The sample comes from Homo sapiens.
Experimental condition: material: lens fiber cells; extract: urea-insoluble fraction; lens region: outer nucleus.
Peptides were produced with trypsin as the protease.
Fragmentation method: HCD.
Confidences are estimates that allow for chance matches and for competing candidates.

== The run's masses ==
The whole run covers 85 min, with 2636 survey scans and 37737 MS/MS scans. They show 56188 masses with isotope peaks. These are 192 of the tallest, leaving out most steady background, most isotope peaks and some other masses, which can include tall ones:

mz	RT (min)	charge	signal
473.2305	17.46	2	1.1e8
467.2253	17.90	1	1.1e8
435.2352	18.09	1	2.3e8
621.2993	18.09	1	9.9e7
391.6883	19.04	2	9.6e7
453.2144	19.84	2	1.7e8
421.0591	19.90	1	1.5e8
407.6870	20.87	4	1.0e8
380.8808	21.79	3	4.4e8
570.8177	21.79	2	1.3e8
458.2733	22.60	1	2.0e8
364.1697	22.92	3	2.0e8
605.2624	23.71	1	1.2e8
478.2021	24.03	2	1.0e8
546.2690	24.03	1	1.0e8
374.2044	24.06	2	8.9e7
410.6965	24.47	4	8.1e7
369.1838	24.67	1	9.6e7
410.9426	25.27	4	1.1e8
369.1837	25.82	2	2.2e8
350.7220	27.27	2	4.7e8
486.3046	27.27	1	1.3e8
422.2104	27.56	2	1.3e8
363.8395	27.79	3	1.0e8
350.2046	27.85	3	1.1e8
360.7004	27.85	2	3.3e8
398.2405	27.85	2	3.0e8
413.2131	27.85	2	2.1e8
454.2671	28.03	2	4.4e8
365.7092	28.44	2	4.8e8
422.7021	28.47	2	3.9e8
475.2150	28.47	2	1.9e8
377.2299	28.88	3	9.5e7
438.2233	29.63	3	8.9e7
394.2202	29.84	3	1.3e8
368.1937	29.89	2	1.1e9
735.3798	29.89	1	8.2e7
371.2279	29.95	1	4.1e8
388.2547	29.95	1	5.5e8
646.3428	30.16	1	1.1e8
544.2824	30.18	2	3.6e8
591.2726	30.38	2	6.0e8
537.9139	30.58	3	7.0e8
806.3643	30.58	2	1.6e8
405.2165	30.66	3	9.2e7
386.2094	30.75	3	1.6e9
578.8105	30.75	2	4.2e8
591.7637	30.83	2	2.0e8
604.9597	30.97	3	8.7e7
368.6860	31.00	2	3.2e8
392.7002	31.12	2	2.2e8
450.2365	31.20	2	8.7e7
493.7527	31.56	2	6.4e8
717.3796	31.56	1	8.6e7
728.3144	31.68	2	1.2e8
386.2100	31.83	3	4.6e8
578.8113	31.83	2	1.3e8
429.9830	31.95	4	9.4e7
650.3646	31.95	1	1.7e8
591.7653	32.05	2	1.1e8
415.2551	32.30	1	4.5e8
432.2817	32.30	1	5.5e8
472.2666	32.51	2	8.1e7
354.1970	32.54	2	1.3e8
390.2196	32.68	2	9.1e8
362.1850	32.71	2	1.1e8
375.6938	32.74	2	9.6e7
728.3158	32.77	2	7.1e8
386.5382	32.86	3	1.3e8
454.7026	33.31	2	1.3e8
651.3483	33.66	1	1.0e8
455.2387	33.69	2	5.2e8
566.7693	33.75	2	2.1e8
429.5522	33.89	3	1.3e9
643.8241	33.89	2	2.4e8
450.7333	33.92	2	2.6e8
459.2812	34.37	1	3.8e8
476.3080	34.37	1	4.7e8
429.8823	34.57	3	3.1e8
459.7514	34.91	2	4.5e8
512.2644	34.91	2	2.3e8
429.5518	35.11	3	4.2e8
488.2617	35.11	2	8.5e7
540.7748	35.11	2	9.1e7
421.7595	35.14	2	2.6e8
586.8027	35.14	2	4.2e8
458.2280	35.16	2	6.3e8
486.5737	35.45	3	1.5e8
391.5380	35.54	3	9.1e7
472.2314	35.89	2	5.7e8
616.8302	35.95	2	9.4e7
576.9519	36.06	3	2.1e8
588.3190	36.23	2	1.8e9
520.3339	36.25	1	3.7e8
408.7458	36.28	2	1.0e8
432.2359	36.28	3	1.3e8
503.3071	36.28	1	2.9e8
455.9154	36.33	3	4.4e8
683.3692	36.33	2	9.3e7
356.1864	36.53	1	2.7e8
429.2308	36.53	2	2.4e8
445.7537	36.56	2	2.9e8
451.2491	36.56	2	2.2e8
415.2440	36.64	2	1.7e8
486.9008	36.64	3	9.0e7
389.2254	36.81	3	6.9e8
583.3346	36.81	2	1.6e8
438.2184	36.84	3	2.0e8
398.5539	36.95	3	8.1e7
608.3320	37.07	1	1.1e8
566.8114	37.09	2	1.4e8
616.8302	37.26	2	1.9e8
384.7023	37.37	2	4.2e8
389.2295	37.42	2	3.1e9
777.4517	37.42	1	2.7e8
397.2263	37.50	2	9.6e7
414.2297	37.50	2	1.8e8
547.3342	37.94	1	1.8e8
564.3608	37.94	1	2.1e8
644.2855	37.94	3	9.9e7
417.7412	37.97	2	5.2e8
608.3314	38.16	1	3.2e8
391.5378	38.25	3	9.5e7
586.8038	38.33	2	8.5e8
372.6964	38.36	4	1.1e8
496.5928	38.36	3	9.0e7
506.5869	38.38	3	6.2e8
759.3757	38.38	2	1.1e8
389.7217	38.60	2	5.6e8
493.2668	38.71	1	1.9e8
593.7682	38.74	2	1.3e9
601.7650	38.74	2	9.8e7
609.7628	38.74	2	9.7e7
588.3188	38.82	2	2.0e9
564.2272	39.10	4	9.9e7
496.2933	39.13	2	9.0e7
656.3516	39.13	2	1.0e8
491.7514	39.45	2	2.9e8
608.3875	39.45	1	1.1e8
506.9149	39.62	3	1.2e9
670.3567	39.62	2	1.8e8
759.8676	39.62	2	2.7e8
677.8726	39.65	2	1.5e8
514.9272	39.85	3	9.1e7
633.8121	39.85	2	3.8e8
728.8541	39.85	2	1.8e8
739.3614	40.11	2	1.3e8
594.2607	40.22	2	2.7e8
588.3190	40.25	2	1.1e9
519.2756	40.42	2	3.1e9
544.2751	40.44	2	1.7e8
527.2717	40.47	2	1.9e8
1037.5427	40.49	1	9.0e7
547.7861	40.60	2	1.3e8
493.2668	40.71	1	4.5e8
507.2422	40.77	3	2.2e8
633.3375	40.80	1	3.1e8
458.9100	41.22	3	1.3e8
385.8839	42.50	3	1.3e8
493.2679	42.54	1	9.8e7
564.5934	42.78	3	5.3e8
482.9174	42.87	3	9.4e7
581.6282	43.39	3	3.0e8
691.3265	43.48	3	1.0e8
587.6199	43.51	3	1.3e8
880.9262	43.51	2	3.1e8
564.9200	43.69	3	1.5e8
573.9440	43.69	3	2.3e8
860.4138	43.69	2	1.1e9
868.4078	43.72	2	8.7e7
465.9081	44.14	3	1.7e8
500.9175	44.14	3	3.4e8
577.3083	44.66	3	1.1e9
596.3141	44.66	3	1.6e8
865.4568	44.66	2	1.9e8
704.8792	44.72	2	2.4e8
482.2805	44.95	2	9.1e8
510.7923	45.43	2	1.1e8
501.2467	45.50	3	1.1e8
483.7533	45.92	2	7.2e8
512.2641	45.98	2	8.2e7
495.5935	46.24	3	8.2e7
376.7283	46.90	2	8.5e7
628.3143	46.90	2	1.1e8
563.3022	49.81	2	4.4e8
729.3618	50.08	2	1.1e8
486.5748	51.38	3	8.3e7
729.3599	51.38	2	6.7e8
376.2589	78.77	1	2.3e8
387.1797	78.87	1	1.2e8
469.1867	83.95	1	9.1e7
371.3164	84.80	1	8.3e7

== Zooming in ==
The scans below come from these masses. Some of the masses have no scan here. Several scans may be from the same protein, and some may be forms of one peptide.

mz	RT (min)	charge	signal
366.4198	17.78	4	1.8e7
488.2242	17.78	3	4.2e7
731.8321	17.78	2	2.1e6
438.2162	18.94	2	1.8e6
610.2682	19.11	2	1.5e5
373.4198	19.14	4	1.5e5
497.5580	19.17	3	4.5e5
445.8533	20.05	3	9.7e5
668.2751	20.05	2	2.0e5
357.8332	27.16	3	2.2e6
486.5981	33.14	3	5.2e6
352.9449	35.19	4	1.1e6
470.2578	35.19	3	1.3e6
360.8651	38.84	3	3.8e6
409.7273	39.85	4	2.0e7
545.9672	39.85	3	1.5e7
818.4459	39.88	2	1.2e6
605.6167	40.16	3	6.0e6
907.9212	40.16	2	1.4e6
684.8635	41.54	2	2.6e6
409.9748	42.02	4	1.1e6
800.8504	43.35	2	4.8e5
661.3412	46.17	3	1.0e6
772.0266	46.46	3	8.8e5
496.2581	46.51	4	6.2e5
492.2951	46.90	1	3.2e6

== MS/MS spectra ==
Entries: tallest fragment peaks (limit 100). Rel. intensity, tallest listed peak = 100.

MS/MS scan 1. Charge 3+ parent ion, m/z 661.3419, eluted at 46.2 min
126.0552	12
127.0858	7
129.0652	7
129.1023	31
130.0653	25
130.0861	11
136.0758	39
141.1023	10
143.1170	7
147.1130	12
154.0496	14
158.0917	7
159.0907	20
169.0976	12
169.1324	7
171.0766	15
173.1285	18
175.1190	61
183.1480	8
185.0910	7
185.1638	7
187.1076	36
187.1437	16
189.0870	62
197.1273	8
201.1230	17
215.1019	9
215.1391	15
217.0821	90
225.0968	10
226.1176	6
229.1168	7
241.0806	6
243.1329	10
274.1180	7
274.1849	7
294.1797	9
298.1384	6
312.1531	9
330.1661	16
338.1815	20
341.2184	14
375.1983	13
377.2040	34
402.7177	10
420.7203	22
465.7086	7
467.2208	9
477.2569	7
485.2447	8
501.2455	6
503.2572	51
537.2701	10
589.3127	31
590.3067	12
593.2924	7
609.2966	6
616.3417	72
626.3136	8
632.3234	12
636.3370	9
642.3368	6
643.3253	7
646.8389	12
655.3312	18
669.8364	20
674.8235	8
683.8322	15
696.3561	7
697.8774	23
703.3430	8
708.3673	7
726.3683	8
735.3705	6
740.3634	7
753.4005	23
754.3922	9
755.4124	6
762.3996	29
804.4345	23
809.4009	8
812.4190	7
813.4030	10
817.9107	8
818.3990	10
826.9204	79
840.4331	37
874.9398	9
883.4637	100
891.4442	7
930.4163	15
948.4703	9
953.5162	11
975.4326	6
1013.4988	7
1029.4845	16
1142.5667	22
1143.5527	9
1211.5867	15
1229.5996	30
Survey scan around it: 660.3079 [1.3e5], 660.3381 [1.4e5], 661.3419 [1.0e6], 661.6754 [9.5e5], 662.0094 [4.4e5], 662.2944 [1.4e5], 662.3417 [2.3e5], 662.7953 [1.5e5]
Likeliest peptide: SQ(+0.98)LEEGREVLSHLQAQ(+0.98)R
Est. probability: 95%
Runners-up: -
Protein: Filensin (BFSP1, Q12934)
Matched peaks:
- 175.1190: y1
- 375.1983: y3
- 503.2572: y4
- 616.3417: y5
- 753.4005: y6
- 377.2040: y6++
- 840.4331: y7
- 420.7203: y7++
- 953.5162: y8
- 477.2569: y8++
- 697.8774: y12++
- 762.3996: y13++
- 826.9204: y14++
- 883.4637: y15++
- 589.3127: y15+++
- 632.3234: y16+++
- 217.0821: b2
- 330.1661: b3
- 930.4163: b8
- 465.7086: b8++
- 1029.4845: b9
- 1142.5667: b10
- 1229.5996: b11
- 683.8322: b12++
- 158.0917: y1-NH3
- 485.2447: y4-H2O
- 817.9107: y14-H2O++
- 312.1531: b3-H2O
- 1211.5867: b11-H2O
- 674.8235: b12-H2O++
- 189.0870: a2
- 655.3312: precursor-H2O+++
- 173.1285: int(LS-CO)
- 201.1230: int(LS)
- 215.1391: int(Q(+0.98)L-CO)
- 225.0968: int(SH)
- 229.1168: int(EV)
- 243.1329: int(Q(+0.98)L)
- 338.1815: int(LSH)

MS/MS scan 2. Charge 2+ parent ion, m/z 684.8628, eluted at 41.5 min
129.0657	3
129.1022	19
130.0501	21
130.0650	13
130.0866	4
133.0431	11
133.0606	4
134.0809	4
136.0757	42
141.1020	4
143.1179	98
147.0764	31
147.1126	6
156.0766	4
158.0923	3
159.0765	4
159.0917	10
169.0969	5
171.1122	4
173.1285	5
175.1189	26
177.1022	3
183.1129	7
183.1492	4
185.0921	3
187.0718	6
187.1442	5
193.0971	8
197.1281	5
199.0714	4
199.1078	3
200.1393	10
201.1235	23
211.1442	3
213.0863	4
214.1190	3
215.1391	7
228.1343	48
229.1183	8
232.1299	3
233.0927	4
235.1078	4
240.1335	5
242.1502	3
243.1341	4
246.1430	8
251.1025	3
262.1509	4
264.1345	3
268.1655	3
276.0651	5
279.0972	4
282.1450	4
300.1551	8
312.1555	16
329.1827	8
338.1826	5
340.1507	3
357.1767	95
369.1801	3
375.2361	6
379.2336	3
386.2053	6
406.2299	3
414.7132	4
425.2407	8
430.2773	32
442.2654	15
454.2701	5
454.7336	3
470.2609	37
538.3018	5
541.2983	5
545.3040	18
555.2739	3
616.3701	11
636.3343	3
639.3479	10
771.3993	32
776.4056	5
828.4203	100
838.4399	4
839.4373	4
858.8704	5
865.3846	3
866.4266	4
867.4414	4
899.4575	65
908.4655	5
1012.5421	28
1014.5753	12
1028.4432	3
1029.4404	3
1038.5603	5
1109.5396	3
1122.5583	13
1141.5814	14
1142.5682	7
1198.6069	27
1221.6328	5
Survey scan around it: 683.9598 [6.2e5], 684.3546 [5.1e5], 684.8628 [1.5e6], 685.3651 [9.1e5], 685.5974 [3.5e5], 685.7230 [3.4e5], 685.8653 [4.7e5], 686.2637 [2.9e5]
Likeliest peptide: (+57.02)-LGELAGPEDALAR
Est. probability: 90%
Runners-up: -
Protein: Filensin (BFSP1, Q12934)
Matched peaks:
- 175.1189: y1
- 430.2773: y4
- 545.3040: y5
- 771.3993: y7
- 386.2053: y7++
- 828.4203: y8
- 414.7132: y8++
- 899.4575: y9
- 1012.5421: y10
- 1141.5814: y11
- 1198.6069: y12
- 171.1122: b1
- 228.1343: b2
- 357.1767: b3
- 470.2609: b4
- 541.2983: b5
- 158.0923: y1-NH3
- 143.1179: a1
- 200.1393: a2
- 329.1827: a3
- 442.2654: a4
- 129.0657: int(AG)
- 159.0765: int(GE-CO)
- 187.0718: int(GE)
- 215.1391: int(EL-CO)
- 242.1502: int(LAG)
- 243.1341: int(EL)
- 282.1450: int(GEL-H2O)
- 300.1551: int(GEL)

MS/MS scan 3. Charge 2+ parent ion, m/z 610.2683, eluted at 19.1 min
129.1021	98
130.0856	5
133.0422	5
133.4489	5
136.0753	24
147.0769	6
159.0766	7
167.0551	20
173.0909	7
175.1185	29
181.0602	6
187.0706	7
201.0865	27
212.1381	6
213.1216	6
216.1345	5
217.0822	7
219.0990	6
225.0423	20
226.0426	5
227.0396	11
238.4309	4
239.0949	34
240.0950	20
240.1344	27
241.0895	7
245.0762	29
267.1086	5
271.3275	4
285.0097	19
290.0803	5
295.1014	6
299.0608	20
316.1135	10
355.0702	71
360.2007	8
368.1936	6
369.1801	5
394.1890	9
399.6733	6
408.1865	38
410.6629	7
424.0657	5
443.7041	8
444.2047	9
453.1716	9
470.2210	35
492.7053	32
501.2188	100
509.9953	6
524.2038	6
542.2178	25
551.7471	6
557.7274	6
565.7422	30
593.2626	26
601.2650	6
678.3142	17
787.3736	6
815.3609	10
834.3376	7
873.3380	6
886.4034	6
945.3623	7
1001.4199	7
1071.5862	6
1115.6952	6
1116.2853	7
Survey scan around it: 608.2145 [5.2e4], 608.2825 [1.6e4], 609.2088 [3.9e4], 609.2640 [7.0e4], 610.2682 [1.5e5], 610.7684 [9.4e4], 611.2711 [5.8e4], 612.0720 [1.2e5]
Likeliest peptide: KEQYEHADEA
Est. probability: 99%
Runners-up: -
Protein: Filensin (BFSP1, Q12934)
Matched peaks:
- 219.0990: y2
- 542.2178: y5
- 834.3376: y7
- 678.3142: b5
- 815.3609: b6
- 408.1865: b6++
- 886.4034: b7
- 443.7041: b7++
- 1001.4199: b8
- 501.2188: b8++
- 565.7422: b9++
- 201.0865: y2-H2O
- 316.1135: y3-H2O
- 524.2038: y5-H2O
- 945.3623: y8-NH3
- 240.1344: b2-H2O
- 368.1936: b3-H2O
- 369.1801: b3-NH3
- 399.6733: b6-NH3++
- 492.7053: b8-NH3++
- 787.3736: a6
- 601.2650: precursor-H2O++
- 453.1716: int(EHAD)
- 136.0753: imm Y
- 444.2047: b7++ isotope

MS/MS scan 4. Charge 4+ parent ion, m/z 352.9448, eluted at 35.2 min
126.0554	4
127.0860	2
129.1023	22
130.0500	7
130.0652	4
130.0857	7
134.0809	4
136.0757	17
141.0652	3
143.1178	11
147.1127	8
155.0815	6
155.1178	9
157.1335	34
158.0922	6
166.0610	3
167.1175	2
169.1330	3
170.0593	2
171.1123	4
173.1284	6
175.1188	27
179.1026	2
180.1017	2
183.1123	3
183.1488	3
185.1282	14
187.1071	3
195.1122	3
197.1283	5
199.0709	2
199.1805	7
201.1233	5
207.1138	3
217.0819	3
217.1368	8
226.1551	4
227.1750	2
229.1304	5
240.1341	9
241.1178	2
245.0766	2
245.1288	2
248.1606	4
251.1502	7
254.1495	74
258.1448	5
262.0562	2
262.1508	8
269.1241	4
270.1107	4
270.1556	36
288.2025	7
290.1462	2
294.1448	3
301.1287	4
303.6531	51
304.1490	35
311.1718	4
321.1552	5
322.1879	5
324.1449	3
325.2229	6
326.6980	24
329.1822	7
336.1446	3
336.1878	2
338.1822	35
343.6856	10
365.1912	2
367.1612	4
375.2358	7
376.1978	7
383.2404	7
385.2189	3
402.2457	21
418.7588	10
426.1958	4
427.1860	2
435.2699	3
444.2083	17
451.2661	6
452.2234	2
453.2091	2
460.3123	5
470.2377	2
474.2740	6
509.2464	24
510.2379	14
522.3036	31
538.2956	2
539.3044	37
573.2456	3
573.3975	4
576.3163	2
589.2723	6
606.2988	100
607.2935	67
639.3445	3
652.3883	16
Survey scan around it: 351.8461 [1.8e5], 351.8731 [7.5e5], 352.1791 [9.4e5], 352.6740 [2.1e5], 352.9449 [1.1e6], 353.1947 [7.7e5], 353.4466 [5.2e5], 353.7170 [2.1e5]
Likeliest peptide: KEADEALLHNLR
Est. probability: 99%
Runners-up: -
Protein: Filensin (BFSP1, Q12934)
Matched peaks:
- 175.1188: y1
- 288.2025: y2
- 402.2457: y3
- 539.3044: y4
- 270.1556: y4++
- 652.3883: y5
- 326.6980: y5++
- 383.2404: y6++
- 418.7588: y7++
- 576.3163: y10++
- 258.1448: b2
- 329.1822: b3
- 444.2083: b4
- 573.2456: b5
- 158.0922: y1-NH3
- 385.2189: y3-NH3
- 474.2740: y8-H2O++
- 240.1341: b2-H2O
- 241.1178: b2-NH3
- 311.1718: b3-H2O
- 426.1958: b4-H2O
- 427.1860: b4-NH3
- 365.1912: int(LHN)
- 435.2699: int(ALLH)

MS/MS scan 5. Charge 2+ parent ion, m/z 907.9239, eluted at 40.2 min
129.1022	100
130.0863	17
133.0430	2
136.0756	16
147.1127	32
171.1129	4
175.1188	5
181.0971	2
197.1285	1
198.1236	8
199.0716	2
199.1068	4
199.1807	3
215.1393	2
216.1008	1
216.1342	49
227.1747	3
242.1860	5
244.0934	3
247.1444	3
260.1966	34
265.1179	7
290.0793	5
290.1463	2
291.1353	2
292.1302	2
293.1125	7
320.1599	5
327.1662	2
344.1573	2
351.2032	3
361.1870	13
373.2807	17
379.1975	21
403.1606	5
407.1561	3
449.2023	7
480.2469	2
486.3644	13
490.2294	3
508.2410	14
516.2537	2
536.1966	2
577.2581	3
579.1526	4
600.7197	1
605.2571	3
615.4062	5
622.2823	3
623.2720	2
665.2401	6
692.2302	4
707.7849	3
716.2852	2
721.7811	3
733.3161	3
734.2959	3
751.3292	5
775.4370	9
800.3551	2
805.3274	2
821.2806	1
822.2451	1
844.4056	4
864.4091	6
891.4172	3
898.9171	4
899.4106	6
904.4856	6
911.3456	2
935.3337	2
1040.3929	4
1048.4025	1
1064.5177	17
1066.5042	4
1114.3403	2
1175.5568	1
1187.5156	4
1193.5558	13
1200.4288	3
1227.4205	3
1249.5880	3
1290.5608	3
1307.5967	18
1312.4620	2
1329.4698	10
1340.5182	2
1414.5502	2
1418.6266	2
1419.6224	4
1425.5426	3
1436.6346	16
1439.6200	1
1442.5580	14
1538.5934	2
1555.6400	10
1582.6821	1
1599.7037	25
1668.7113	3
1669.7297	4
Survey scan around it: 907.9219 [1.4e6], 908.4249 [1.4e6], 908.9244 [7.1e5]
Likeliest peptide: SKYENEC(+57.02)EC(+57.02)Q(+0.98)LLLK
Est. probability: 99%
Runners-up: -
Protein: Filensin (BFSP1, Q12934)
Matched peaks:
- 147.1127: y1
- 260.1966: y2
- 373.2807: y3
- 486.3644: y4
- 615.4062: y5
- 775.4370: y6
- 904.4856: y7
- 1064.5177: y8
- 1193.5558: y9
- 1307.5967: y10
- 1436.6346: y11
- 1599.7037: y12
- 800.3551: y12++
- 864.4091: y13++
- 216.1342: b2
- 379.1975: b3
- 508.2410: b4
- 622.2823: b5
- 751.3292: b6
- 1040.3929: b8
- 1200.4288: b9
- 600.7197: b9++
- 1329.4698: b10
- 665.2401: b10++
- 1442.5580: b11
- 721.7811: b11++
- 1555.6400: b12
- 1668.7113: b13
- 129.1022: y1-H2O
- 130.0863: y1-NH3
- 242.1860: y2-H2O
- 1290.5608: y10-NH3
- 1418.6266: y11-H2O
- 1419.6224: y11-NH3
- 1582.6821: y12-NH3
- 198.1236: b2-H2O
- 199.1068: b2-NH3
- 361.1870: b3-H2O
- 490.2294: b4-H2O
- 605.2571: b5-NH3
- 733.3161: b6-H2O
- 734.2959: b6-NH3
- 351.2032: a3
- 480.2469: a4
- 898.9171: precursor-H2O++
- 899.4106: precursor-NH3++
- 199.1807: int(LL-CO)
- 227.1747: int(LL)
- 244.0934: int(EN)
- 265.1179: int(YE-CO)
- 290.0793: int(EC(+57.02))
- 293.1125: int(YE)
- 407.1561: int(YEN)
- 536.1966: int(YENE)
- 579.1526: int(EC(+57.02)EC(+57.02))
- 133.0430: imm C(cam)
- 136.0756: imm Y

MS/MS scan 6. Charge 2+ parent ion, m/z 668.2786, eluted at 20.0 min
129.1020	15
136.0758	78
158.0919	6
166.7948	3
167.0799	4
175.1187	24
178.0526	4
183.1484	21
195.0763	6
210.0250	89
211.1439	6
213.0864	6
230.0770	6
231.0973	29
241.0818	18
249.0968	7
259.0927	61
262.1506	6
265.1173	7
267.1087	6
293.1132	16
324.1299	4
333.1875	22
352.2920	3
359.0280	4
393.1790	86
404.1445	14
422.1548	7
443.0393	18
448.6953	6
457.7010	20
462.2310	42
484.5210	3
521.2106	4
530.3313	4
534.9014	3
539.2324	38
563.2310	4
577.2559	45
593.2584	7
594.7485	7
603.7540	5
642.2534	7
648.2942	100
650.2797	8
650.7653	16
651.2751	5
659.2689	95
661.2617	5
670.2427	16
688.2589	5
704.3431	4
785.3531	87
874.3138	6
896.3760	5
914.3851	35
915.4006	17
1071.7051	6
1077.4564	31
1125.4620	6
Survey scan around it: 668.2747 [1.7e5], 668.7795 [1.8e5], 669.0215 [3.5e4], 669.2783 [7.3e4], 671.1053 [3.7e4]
Likeliest peptide: EQ(+0.98)YEHADEASR
Est. probability: 99%
Runners-up: -
Protein: Filensin (BFSP1, Q12934)
Matched peaks:
- 175.1187: y1
- 262.1506: y2
- 333.1875: y3
- 462.2310: y4
- 577.2559: y5
- 648.2942: y6
- 785.3531: y7
- 393.1790: y7++
- 457.7010: y8++
- 1077.4564: y9
- 539.2324: y9++
- 603.7540: y10++
- 259.0927: b2
- 422.1548: b3
- 688.2589: b5
- 874.3138: b7
- 158.0919: y1-NH3
- 896.3760: y8-H2O
- 448.6953: y8-H2O++
- 594.7485: y10-H2O++
- 241.0818: b2-H2O
- 404.1445: b3-H2O
- 670.2427: b5-H2O
- 231.0973: a2
- 659.2689: precursor-H2O++
- 249.0968: int(EH-H2O)
- 265.1173: int(Q(+0.98)Y-CO)
- 267.1087: int(EH)
- 293.1132: int(Q(+0.98)Y)
- 324.1299: int(HAD)
- 136.0758: imm Y

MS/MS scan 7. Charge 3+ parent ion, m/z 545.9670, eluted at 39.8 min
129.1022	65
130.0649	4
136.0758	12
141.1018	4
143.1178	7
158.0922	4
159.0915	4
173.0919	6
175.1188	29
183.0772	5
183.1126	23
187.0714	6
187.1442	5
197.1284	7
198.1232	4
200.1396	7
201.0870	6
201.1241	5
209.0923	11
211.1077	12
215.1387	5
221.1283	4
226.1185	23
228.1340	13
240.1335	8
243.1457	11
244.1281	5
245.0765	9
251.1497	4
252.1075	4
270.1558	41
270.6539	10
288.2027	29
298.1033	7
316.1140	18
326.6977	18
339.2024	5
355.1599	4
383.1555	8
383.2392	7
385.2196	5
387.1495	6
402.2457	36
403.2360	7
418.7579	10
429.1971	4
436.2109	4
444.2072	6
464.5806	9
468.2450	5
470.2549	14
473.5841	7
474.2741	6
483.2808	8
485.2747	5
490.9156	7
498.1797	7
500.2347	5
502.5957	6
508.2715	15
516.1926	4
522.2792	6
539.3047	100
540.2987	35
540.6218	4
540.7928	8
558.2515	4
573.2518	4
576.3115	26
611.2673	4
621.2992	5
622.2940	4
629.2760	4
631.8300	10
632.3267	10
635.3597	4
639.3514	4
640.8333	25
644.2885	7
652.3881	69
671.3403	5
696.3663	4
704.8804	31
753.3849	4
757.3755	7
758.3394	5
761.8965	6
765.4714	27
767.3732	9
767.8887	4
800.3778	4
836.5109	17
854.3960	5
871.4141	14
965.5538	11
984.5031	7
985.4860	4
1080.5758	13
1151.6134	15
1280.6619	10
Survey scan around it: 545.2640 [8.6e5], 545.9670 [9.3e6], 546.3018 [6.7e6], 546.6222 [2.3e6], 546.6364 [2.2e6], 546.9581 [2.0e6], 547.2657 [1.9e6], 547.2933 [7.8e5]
Compared with scan 4, the neutral mass is about 227.13 Da heavier. Shared peaks include scan 4's y3, y4, y4++, y5, y5++, y6++, y7++ and y10++. Moved by the same mass: that scan's b2 to 485.2747 (b4 here), b4 to 671.3403 (b6 here), b5 to 800.3778 (b7 here).
Likeliest peptide: LNKEADEALLHNLR
Est. probability: 99%
Runners-up: -
Protein: Filensin (BFSP1, Q12934)
Matched peaks:
- 175.1188: y1
- 288.2027: y2
- 402.2457: y3
- 539.3047: y4
- 270.1558: y4++
- 652.3881: y5
- 326.6977: y5++
- 765.4714: y6
- 383.2392: y6++
- 836.5109: y7
- 418.7579: y7++
- 965.5538: y8
- 483.2808: y8++
- 1080.5758: y9
- 540.7928: y9++
- 1151.6134: y10
- 576.3115: y10++
- 1280.6619: y11
- 640.8333: y11++
- 704.8804: y12++
- 470.2549: y12+++
- 761.8965: y13++
- 508.2715: y13+++
- 228.1340: b2
- 485.2747: b4
- 671.3403: b6
- 800.3778: b7
- 871.4141: b8
- 436.2109: b8++
- 984.5031: b9
- 158.0922: y1-NH3
- 385.2196: y3-NH3
- 522.2792: y4-NH3
- 635.3597: y5-NH3
- 474.2741: y8-H2O++
- 631.8300: y11-H2O++
- 696.3663: y12-NH3++
- 753.3849: y13-NH3++
- 211.1077: b2-NH3
- 339.2024: b3-NH3
- 468.2450: b4-NH3
- 854.3960: b8-NH3
- 200.1396: a2
- 173.0919: int(EA-CO)
- 183.0772: int(EA-H2O)
- 187.0714: int(AD)
- 201.0870: int(EA)
- 243.1457: int(NK)
- 245.0765: int(DE)
- 251.1497: int(LH)
- 252.1075: int(HN)
- 298.1033: int(EAD-H2O)
- 316.1140: int(EAD)
- 387.1495: int(ADEA)
- 429.1971: int(DEAL)
- 444.2072: int(KEAD)
- 632.3267: y11-H2O++ isotope

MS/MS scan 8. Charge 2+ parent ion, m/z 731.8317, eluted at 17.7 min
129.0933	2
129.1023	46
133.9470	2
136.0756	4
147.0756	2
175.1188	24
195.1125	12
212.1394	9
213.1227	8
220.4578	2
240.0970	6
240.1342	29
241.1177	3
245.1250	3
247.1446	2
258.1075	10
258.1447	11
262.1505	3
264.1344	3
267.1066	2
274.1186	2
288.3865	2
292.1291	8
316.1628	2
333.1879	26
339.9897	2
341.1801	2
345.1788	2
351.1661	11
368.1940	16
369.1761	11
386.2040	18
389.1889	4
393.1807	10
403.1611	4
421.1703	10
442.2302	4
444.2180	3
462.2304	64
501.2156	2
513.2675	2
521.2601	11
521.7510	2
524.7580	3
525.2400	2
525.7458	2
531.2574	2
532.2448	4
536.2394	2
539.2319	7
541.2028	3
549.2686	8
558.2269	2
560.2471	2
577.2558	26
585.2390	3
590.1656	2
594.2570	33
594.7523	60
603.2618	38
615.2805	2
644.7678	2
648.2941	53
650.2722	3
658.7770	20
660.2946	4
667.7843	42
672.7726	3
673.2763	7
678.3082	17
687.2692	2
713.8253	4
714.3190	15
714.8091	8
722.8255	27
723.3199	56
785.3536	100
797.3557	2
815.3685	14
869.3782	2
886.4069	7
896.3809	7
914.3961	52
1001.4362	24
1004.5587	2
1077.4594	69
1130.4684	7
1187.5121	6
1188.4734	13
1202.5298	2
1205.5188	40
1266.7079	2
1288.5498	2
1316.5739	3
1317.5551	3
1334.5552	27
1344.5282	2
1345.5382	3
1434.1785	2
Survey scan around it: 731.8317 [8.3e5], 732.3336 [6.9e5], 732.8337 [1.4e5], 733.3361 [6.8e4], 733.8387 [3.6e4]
Against scan 3, this peptide measures about 243.13 Da heavier. Recurring here: scan 3's b5, b6, b7, b8 and b8++. Shifted by that mass: that scan's y2 to 462.2304 (y4 here), y5 to 785.3536 (y7 here), y7 to 1077.4594 (y9 here).
Likeliest peptide: KEQYEHADEASR
Est. probability: 99%
Runners-up: -
Protein: Filensin (BFSP1, Q12934)
Matched peaks:
- 175.1188: y1
- 262.1505: y2
- 333.1879: y3
- 462.2304: y4
- 577.2558: y5
- 648.2941: y6
- 785.3536: y7
- 393.1807: y7++
- 914.3961: y8
- 1077.4594: y9
- 539.2319: y9++
- 1205.5188: y10
- 603.2618: y10++
- 1334.5552: y11
- 667.7843: y11++
- 258.1447: b2
- 386.2040: b3
- 549.2686: b4
- 678.3082: b5
- 815.3685: b6
- 886.4069: b7
- 1001.4362: b8
- 501.2156: b8++
- 1130.4684: b9
- 1288.5498: b11
- 245.1250: y2-NH3
- 316.1628: y3-NH3
- 444.2180: y4-H2O
- 896.3809: y8-H2O
- 1187.5121: y10-H2O
- 594.2570: y10-H2O++
- 594.7523: y10-NH3++
- 658.7770: y11-H2O++
- 240.1342: b2-H2O
- 241.1177: b2-NH3
- 368.1940: b3-H2O
- 369.1761: b3-NH3
- 531.2574: b4-H2O
- 532.2448: b4-NH3
- 660.2946: b5-H2O
- 797.3557: b6-H2O
- 869.3782: b7-NH3
- 722.8255: precursor-H2O++
- 723.3199: precursor-NH3++
- 240.0970: int(EQ-H2O)
- 258.1075: int(EQ)
- 264.1344: int(QY-CO)
- 267.1066: int(EH)
- 292.1291: int(QY)
- 403.1611: int(EQY-H2O)
- 421.1703: int(EQY)
- 558.2269: int(QYEH)
- 136.0756: imm Y

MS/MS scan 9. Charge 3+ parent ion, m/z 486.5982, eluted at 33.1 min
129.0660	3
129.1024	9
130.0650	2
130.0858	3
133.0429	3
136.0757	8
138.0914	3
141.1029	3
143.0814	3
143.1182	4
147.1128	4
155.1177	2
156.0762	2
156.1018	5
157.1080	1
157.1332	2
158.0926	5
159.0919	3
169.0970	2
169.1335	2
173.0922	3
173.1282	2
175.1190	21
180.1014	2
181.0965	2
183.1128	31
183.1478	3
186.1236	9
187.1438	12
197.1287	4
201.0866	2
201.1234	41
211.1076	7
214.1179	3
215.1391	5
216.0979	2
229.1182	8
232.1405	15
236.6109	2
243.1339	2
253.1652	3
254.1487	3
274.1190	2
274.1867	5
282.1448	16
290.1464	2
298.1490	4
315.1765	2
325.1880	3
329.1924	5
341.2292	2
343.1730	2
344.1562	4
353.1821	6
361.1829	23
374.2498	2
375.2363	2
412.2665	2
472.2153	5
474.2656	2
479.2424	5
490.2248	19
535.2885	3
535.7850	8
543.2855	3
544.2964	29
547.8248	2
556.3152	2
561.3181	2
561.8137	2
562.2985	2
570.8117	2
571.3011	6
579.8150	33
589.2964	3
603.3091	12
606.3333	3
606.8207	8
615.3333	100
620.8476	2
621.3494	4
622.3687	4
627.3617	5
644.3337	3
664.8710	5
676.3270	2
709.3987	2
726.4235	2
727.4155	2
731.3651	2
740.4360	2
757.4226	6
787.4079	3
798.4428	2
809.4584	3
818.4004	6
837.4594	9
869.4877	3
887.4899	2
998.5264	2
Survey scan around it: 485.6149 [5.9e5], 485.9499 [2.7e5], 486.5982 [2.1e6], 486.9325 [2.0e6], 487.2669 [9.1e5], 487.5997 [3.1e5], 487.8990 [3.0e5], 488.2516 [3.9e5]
Likeliest peptide: EVAALRSQLEEGR
Est. probability: 99%
Runners-up: -
Protein: Filensin (BFSP1, Q12934)
Matched peaks:
- 175.1190: y1
- 232.1405: y2
- 361.1829: y3
- 181.0965: y3++
- 490.2248: y4
- 603.3091: y5
- 731.3651: y6
- 818.4004: y7
- 544.2964: y9++
- 579.8150: y10++
- 615.3333: y11++
- 664.8710: y12++
- 229.1182: b2
- 727.4155: b7
- 157.1080: y1-H2O
- 158.0926: y1-NH3
- 343.1730: y3-H2O
- 344.1562: y3-NH3
- 472.2153: y4-H2O
- 236.6109: y4-H2O++
- 479.2424: y8-NH3++
- 535.2885: y9-H2O++
- 535.7850: y9-NH3++
- 570.8117: y10-H2O++
- 571.3011: y10-NH3++
- 606.3333: y11-H2O++
- 606.8207: y11-NH3++
- 211.1076: b2-H2O
- 282.1448: b3-H2O
- 353.1821: b4-H2O
- 622.3687: b6-H2O
- 709.3987: b7-H2O
- 837.4594: b8-H2O
- 201.1234: a2
- 143.0814: int(AA)
- 215.1391: int(LE-CO)
- 216.0979: int(SQ)
- 243.1339: int(LE)
- 341.2292: int(ALR)
- 412.2665: int(AALR)

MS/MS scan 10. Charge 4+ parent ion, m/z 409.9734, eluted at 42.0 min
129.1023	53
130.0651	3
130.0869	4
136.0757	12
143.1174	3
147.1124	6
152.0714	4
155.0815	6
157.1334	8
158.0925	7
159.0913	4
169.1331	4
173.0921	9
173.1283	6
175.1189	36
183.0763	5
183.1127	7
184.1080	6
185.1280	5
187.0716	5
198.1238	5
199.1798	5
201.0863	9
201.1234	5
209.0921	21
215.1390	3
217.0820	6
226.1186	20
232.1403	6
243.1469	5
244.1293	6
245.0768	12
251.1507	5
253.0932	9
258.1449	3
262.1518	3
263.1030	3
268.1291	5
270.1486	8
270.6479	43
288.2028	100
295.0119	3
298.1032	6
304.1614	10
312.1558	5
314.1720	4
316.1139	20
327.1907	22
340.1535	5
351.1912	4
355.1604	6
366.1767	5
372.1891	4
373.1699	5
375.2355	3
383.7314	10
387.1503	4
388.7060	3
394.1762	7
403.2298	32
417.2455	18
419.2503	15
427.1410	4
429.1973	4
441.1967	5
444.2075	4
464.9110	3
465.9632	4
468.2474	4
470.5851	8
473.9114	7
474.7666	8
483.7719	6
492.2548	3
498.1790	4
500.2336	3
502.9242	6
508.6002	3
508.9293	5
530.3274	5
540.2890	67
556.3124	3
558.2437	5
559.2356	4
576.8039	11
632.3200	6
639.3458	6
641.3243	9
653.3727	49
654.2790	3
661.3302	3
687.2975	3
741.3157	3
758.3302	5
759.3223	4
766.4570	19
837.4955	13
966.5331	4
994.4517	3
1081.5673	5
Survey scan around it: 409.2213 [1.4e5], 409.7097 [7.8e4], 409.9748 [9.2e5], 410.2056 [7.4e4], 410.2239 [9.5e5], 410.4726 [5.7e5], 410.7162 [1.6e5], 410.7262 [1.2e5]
Compared with scan 7, the neutral mass is about 0.99 Da heavier. The peaks in common include scan 7's y1 and y2. Moved by the same mass, divided by the ion's charge: scan 7's y3 to 403.2298, y4 to 540.2890, y4++ to 270.6479, y5 to 653.3727, y5++ to 327.1907.
Likeliest peptide: LNKEADEALLHN(+0.98)LR
Est. probability: 99%
Runners-up: -
Protein: Filensin (BFSP1, Q12934)
Matched peaks:
- 175.1189: y1
- 288.2028: y2
- 403.2298: y3
- 540.2890: y4
- 270.6479: y4++
- 653.3727: y5
- 327.1907: y5++
- 766.4570: y6
- 383.7314: y6++
- 837.4955: y7
- 419.2503: y7++
- 966.5331: y8
- 483.7719: y8++
- 1081.5673: y9
- 576.8039: y10++
- 641.3243: y11++
- 470.5851: y12+++
- 508.6002: y13+++
- 556.3124: b5
- 158.0925: y1-NH3
- 474.7666: y8-H2O++
- 632.3200: y11-H2O++
- 468.2474: b4-NH3
- 157.1334: int(AL-CO)
- 173.0921: int(EA-CO)
- 183.0763: int(EA-H2O)
- 185.1280: int(AL)
- 187.0716: int(AD)
- 201.0863: int(EA)
- 217.0820: int(DE-CO)
- 243.1469: int(NK)
- 245.0768: int(DE)
- 251.1507: int(LH)
- 253.0932: int(HN(+0.98))
- 258.1449: int(KE)
- 298.1032: int(EAD-H2O)
- 314.1720: int(EAL)
- 316.1139: int(EAD)
- 366.1767: int(LHN(+0.98))
- 372.1891: int(NKE)
- 387.1503: int(ADEA)
- 429.1973: int(DEAL)
- 444.2075: int(KEAD)

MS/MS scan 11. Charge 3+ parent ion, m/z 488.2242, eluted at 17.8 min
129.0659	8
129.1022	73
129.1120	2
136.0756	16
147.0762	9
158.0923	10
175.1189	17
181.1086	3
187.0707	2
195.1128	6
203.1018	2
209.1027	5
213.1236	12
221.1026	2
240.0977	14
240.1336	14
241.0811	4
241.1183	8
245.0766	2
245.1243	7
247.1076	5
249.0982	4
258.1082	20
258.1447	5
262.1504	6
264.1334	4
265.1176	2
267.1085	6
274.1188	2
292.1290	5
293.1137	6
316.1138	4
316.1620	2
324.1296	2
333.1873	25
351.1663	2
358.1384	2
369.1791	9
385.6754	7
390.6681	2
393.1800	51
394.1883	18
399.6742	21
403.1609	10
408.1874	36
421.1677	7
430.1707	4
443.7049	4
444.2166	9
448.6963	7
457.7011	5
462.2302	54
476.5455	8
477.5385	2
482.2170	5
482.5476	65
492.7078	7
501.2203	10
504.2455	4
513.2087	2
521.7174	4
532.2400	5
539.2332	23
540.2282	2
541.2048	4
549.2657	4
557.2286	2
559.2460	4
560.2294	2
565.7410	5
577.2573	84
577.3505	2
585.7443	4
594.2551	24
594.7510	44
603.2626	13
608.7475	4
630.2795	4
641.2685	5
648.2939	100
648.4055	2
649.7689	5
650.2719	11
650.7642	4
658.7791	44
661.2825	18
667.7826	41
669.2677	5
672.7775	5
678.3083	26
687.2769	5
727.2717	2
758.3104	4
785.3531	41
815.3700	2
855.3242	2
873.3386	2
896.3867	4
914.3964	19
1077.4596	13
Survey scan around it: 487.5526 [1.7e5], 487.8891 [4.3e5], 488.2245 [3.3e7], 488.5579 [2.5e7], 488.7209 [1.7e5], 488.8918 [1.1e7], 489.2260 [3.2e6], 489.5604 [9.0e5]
Same neutral mass as scan 8, at another charge and at about the same time. Recurring here: that scan's y6, y7, y7++, y8, y9, y9++, y10++ and y11++.
Likeliest peptide: KEQYEHADEASR
Est. probability: 99%
Runners-up: -
Protein: Filensin (BFSP1, Q12934)
Matched peaks:
- 175.1189: y1
- 262.1504: y2
- 333.1873: y3
- 462.2302: y4
- 577.2573: y5
- 648.2939: y6
- 785.3531: y7
- 393.1800: y7++
- 914.3964: y8
- 457.7011: y8++
- 1077.4596: y9
- 539.2332: y9++
- 603.2626: y10++
- 667.7826: y11++
- 258.1447: b2
- 549.2657: b4
- 678.3083: b5
- 815.3700: b6
- 408.1874: b6++
- 443.7049: b7++
- 501.2203: b8++
- 565.7410: b9++
- 158.0923: y1-NH3
- 245.1243: y2-NH3
- 316.1620: y3-NH3
- 444.2166: y4-H2O
- 559.2460: y5-H2O
- 560.2294: y5-NH3
- 630.2795: y6-H2O
- 896.3867: y8-H2O
- 448.6963: y8-H2O++
- 594.2551: y10-H2O++
- 594.7510: y10-NH3++
- 658.7791: y11-H2O++
- 240.1336: b2-H2O
- 241.1183: b2-NH3
- 369.1791: b3-NH3
- 532.2400: b4-NH3
- 661.2825: b5-NH3
- 399.6742: b6-NH3++
- 492.7078: b8-NH3++
- 557.2286: b9-NH3++
- 482.2170: precursor-H2O+++
- 482.5476: precursor-NH3+++
- 181.1086: int(HA-CO)
- 187.0707: int(AD)
- 209.1027: int(HA)
- 240.0977: int(EQ-H2O)
- 245.0766: int(DE)
- 249.0982: int(EH-H2O)
- 258.1082: int(EQ)
- 264.1334: int(QY-CO)
- 265.1176: int(YE-CO)
- 267.1085: int(EH)
- 292.1290: int(QY)
- 293.1137: int(YE)
- 316.1138: int(ADE)
- 324.1296: int(HAD)
- 430.1707: int(YEH)
- 129.1120: imm R
- 136.0756: imm Y

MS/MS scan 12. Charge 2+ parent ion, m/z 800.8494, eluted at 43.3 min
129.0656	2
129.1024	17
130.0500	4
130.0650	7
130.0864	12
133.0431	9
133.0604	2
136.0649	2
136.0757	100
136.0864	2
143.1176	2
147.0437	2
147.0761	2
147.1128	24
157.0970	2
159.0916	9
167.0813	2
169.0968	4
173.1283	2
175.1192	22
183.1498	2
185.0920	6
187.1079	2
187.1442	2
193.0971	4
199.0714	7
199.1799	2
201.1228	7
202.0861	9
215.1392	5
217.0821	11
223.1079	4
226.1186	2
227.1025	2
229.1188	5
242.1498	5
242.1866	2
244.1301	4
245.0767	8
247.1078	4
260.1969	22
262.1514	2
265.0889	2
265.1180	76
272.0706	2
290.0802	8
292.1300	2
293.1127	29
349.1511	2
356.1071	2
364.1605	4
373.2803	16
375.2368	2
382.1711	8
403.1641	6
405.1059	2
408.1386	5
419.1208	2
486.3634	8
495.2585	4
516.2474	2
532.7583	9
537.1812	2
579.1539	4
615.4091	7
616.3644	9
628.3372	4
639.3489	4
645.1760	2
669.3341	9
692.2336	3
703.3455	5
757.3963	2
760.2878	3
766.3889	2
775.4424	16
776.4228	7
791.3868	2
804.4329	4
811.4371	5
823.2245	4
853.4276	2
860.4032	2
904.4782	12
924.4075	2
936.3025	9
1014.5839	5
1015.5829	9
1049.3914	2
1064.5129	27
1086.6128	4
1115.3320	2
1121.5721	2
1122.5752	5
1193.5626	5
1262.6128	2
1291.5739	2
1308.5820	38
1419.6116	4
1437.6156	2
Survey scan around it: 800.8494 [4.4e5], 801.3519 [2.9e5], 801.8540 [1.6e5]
Against scan 5, this peptide measures about 214.15 Da lighter. The peaks in common include that scan's y2, y3, y4, y5, y6, y7, y8 and y9. Shifted by that mass: scan 5's b5 to 408.1386 (b3 here), b6 to 537.1812 (b4 here), b10 to 1115.3320 (b8 here).
Likeliest peptide: YEN(+0.98)EC(+57.02)EC(+57.02)Q(+0.98)LLLK
Est. probability: 99%
Runners-up: -
Protein: Filensin (BFSP1, Q12934)
Matched peaks:
- 147.1128: y1
- 260.1969: y2
- 373.2803: y3
- 486.3634: y4
- 615.4091: y5
- 775.4424: y6
- 904.4782: y7
- 1064.5129: y8
- 532.7583: y8++
- 1193.5626: y9
- 1308.5820: y10
- 1437.6156: y11
- 293.1127: b2
- 408.1386: b3
- 537.1812: b4
- 1115.3320: b8
- 129.1024: y1-H2O
- 130.0864: y1-NH3
- 242.1866: y2-H2O
- 1419.6116: y11-H2O
- 265.1180: a2
- 217.0821: int(EN(+0.98)-CO)
- 245.0767: int(EN(+0.98))
- 272.0706: int(EC(+57.02)-H2O)
- 290.0802: int(EC(+57.02))
- 403.1641: int(C(+57.02)Q(+0.98)L)
- 405.1059: int(N(+0.98)EC(+57.02))
- 419.1208: int(EC(+57.02)E)
- 516.2474: int(C(+57.02)Q(+0.98)LL)
- 579.1539: int(EC(+57.02)EC(+57.02))
- 133.0431: imm C(cam)
- 136.0757: imm Y

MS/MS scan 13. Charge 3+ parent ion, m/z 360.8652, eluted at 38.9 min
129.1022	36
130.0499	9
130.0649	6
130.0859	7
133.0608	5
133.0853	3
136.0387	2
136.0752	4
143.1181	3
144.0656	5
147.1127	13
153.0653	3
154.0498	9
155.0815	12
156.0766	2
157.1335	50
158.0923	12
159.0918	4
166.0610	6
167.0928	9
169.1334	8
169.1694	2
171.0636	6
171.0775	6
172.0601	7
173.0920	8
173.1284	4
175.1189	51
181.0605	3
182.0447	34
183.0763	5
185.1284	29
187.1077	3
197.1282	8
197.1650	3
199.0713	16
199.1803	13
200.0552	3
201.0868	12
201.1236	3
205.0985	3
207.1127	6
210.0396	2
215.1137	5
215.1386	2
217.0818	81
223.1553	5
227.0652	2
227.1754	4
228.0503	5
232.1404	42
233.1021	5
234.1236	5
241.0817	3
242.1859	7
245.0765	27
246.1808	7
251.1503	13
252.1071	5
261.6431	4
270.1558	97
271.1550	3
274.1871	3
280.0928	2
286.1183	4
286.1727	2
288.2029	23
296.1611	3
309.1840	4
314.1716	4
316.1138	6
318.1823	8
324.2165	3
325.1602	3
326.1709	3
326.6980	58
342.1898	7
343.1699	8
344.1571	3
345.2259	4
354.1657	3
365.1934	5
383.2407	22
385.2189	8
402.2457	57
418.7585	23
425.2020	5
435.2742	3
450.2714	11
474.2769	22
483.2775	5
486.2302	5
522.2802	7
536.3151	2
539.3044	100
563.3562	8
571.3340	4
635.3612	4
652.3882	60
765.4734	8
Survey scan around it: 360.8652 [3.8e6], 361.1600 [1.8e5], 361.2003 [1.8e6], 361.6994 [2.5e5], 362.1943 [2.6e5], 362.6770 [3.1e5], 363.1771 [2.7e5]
Against scan 4, this peptide measures about 328.18 Da lighter. Shared peaks include that scan's y2, y3, y4, y4++, y5, y5++, y6++ and y7++. Shifted by that mass: scan 4's b5 to 245.0765 (b2 here).
Likeliest peptide: DEALLHNLR
Est. probability: 99%
Runners-up: -
Protein: Filensin (BFSP1, Q12934)
Matched peaks:
- 175.1189: y1
- 288.2029: y2
- 402.2457: y3
- 539.3044: y4
- 270.1558: y4++
- 652.3882: y5
- 326.6980: y5++
- 765.4734: y6
- 383.2407: y6++
- 418.7585: y7++
- 483.2775: y8++
- 245.0765: b2
- 316.1138: b3
- 158.0923: y1-NH3
- 385.2189: y3-NH3
- 522.2802: y4-NH3
- 261.6431: y4-NH3++
- 635.3612: y5-NH3
- 318.1823: y5-NH3++
- 474.2769: y8-H2O++
- 227.0652: b2-H2O
- 217.0818: a2
- 157.1335: int(AL-CO)
- 173.0920: int(EA-CO)
- 183.0763: int(EA-H2O)
- 185.1284: int(AL)
- 199.1803: int(LL-CO)
- 201.0868: int(EA)
- 223.1553: int(LH-CO)
- 227.1754: int(LL)
- 251.1503: int(LH)
- 252.1071: int(HN)
- 296.1611: int(EAL-H2O)
- 314.1716: int(EAL)
- 365.1934: int(LHN)
- 435.2742: int(ALLH)

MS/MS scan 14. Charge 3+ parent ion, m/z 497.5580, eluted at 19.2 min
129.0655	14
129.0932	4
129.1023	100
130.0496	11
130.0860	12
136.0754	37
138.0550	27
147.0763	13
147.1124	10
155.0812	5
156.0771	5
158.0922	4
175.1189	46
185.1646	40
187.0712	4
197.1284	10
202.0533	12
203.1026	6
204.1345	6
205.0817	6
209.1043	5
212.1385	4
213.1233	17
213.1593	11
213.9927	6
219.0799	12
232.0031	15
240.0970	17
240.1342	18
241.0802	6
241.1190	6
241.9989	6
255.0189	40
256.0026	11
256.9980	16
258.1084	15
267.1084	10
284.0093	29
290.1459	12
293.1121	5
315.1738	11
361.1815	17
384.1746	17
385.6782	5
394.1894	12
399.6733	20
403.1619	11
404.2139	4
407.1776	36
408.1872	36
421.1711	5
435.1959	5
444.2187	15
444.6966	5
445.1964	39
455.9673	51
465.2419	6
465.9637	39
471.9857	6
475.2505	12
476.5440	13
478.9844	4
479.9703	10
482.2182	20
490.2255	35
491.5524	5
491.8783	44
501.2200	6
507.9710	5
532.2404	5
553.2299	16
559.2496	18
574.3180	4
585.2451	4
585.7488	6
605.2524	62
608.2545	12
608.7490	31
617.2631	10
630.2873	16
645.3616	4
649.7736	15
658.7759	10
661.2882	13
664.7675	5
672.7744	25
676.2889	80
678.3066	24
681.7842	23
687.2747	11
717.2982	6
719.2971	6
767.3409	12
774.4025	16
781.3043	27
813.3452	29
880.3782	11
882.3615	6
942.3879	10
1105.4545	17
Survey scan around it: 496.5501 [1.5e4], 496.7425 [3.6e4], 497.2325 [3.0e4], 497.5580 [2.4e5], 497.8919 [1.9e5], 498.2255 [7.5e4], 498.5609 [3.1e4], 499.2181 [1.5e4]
Relative to scan 11, the neutral mass is about 28.00 Da heavier. The peaks in common include scan 11's b5, b6++, b8++ and y1. Shifted by that mass: that scan's y2 to 290.1459, y3 to 361.1815, y4 to 490.2255, y5 to 605.2524, y6 to 676.2889.
Likeliest peptide: KEQYEHADEAS(+27.99)R
Est. probability: 90%
Runners-up: -
Protein: Filensin (BFSP1, Q12934)
Matched peaks:
- 175.1189: y1
- 290.1459: y2
- 361.1815: y3
- 490.2255: y4
- 605.2524: y5
- 676.2889: y6
- 813.3452: y7
- 407.1776: y7++
- 942.3879: y8
- 1105.4545: y9
- 553.2299: y9++
- 617.2631: y10++
- 681.7842: y11++
- 678.3066: b5
- 408.1872: b6++
- 501.2200: b8++
- 658.7759: b11++
- 158.0922: y1-NH3
- 608.2545: y10-H2O++
- 608.7490: y10-NH3++
- 672.7744: y11-H2O++
- 240.1342: b2-H2O
- 241.1190: b2-NH3
- 532.2404: b4-NH3
- 661.2882: b5-NH3
- 399.6733: b6-NH3++
- 435.1959: b7-NH3++
- 649.7736: b11-H2O++
- 491.5524: precursor-H2O+++
- 491.8783: precursor-NH3+++
- 187.0712: int(AD)
- 209.1043: int(HA)
- 240.0970: int(EQ-H2O)
- 258.1084: int(EQ)
- 267.1084: int(EH)
- 293.1121: int(YE)
- 403.1619: int(EQY-H2O)
- 421.1711: int(EQY)
- 136.0754: imm Y

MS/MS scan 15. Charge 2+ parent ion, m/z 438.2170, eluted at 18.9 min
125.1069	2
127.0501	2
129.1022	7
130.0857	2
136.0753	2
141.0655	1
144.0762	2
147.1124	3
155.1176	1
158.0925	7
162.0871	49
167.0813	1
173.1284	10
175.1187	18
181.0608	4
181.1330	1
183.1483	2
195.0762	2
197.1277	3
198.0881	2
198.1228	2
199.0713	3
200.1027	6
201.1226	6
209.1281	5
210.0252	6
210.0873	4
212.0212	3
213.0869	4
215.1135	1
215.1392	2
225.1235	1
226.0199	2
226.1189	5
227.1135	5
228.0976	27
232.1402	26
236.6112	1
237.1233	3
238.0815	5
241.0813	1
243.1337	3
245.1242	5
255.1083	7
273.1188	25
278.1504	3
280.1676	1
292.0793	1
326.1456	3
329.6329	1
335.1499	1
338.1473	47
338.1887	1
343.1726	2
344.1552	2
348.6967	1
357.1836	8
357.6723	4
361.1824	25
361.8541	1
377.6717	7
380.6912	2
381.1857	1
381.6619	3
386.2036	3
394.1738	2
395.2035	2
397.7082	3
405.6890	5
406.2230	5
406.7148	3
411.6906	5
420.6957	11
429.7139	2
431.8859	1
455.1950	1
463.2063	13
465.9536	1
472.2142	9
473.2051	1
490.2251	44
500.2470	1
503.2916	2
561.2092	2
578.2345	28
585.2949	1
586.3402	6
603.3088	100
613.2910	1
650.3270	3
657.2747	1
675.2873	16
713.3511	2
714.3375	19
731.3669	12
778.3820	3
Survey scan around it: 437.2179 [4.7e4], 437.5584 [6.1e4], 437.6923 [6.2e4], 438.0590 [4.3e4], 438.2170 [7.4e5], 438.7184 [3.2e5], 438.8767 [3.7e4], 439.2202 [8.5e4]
Against scan 9, the neutral mass is about 582.35 Da lighter. The peaks in common include that scan's y1, y2, y3, y4, y5 and y6.
Likeliest peptide: (+57.02)-SQLEEGR
Est. probability: 90%
Runners-up: -
Protein: Filensin (BFSP1, Q12934)
Matched peaks:
- 175.1187: y1
- 232.1402: y2
- 361.1824: y3
- 490.2251: y4
- 603.3088: y5
- 731.3669: y6
- 273.1188: b2
- 386.2036: b3
- 158.0925: y1-NH3
- 215.1135: y2-NH3
- 343.1726: y3-H2O
- 344.1552: y3-NH3
- 472.2142: y4-H2O
- 236.6112: y4-H2O++
- 585.2949: y5-H2O
- 713.3511: y6-H2O
- 714.3375: y6-NH3
- 357.1836: y6-H2O++
- 357.6723: y6-NH3++
- 255.1083: b2-H2O
- 245.1242: a2
- 215.1392: int(LE-CO)
- 225.1235: int(LE-H2O)
- 243.1337: int(LE)

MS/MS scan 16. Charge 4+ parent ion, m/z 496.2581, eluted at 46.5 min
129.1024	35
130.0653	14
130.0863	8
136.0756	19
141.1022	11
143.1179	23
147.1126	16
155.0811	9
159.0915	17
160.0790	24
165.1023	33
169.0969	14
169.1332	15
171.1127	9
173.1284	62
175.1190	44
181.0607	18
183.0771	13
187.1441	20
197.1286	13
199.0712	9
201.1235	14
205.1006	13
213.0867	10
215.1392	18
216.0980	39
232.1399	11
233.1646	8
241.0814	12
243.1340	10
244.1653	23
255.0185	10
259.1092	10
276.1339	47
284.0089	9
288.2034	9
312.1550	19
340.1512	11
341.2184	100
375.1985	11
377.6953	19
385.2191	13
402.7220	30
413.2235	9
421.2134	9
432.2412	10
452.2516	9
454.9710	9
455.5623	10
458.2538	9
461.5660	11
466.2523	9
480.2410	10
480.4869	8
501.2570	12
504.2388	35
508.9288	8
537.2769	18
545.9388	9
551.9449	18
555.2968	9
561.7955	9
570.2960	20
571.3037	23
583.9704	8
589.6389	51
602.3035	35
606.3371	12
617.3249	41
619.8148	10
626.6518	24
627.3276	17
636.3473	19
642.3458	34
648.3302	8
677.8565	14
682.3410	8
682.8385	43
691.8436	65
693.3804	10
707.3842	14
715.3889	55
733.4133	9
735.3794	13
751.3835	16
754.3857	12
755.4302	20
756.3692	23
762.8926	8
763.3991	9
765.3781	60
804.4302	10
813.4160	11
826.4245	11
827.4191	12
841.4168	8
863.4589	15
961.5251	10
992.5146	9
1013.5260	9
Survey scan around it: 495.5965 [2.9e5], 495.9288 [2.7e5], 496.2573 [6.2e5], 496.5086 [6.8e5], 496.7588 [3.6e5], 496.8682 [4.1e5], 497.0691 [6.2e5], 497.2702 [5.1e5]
Likeliest peptide: SQLEEGREVLSHLQ(+0.98)AQ(+0.98)R
Est. probability: 99%
Runners-up: -
Protein: Filensin (BFSP1, Q12934)
Matched peaks:
- 175.1190: y1
- 375.1985: y3
- 504.2388: y4
- 617.3249: y5
- 754.3857: y6
- 377.6953: y6++
- 841.4168: y7
- 421.2134: y7++
- 762.8926: y13++
- 508.9288: y13+++
- 827.4191: y14++
- 551.9449: y14+++
- 589.6389: y15+++
- 216.0980: b2
- 199.0712: b2-NH3
- 312.1550: b3-NH3
- 763.3991: y13++ isotope

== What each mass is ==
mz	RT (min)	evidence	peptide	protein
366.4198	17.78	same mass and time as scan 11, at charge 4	KEQYEHADEASR	BFSP1
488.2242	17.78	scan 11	KEQYEHADEASR	BFSP1
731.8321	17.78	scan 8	KEQYEHADEASR	BFSP1
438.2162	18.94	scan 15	(+57.02)-SQLEEGR	BFSP1
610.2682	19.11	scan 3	KEQYEHADEA	BFSP1
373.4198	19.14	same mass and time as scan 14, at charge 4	KEQYEHADEAS(+27.99)R	BFSP1
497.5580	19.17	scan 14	KEQYEHADEAS(+27.99)R	BFSP1
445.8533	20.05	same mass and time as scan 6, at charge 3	EQ(+0.98)YEHADEASR	BFSP1
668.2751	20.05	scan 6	EQ(+0.98)YEHADEASR	BFSP1
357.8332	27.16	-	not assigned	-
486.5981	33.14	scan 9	EVAALRSQLEEGR	BFSP1
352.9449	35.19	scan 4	KEADEALLHNLR	BFSP1
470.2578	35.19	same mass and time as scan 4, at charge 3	KEADEALLHNLR	BFSP1
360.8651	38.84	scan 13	DEALLHNLR	BFSP1
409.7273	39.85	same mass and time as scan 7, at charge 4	LNKEADEALLHNLR	BFSP1
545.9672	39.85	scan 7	LNKEADEALLHNLR	BFSP1
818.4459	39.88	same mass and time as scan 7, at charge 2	LNKEADEALLHNLR	BFSP1
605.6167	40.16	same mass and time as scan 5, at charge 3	SKYENEC(+57.02)EC(+57.02)Q(+0.98)LLLK	BFSP1
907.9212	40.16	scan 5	SKYENEC(+57.02)EC(+57.02)Q(+0.98)LLLK	BFSP1
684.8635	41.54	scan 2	(+57.02)-LGELAGPEDALAR	BFSP1
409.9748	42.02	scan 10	LNKEADEALLHN(+0.98)LR	BFSP1
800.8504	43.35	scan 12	YEN(+0.98)EC(+57.02)EC(+57.02)Q(+0.98)LLLK	BFSP1
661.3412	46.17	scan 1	SQ(+0.98)LEEGREVLSHLQAQ(+0.98)R	BFSP1
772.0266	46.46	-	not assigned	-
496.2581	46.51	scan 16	SQLEEGREVLSHLQ(+0.98)AQ(+0.98)R	BFSP1
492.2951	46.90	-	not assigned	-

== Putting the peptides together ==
- Scans 1, 2, 3, 4, 5, 6, 7, 8, 9, 10, 11, 12, 13, 14, 15 and 16: 12 peptides of Filensin (BFSP1, Q12934). These scans cover residues 12-23, 78-90, 125-138, 144-157 and 217-239 of its 665 residues.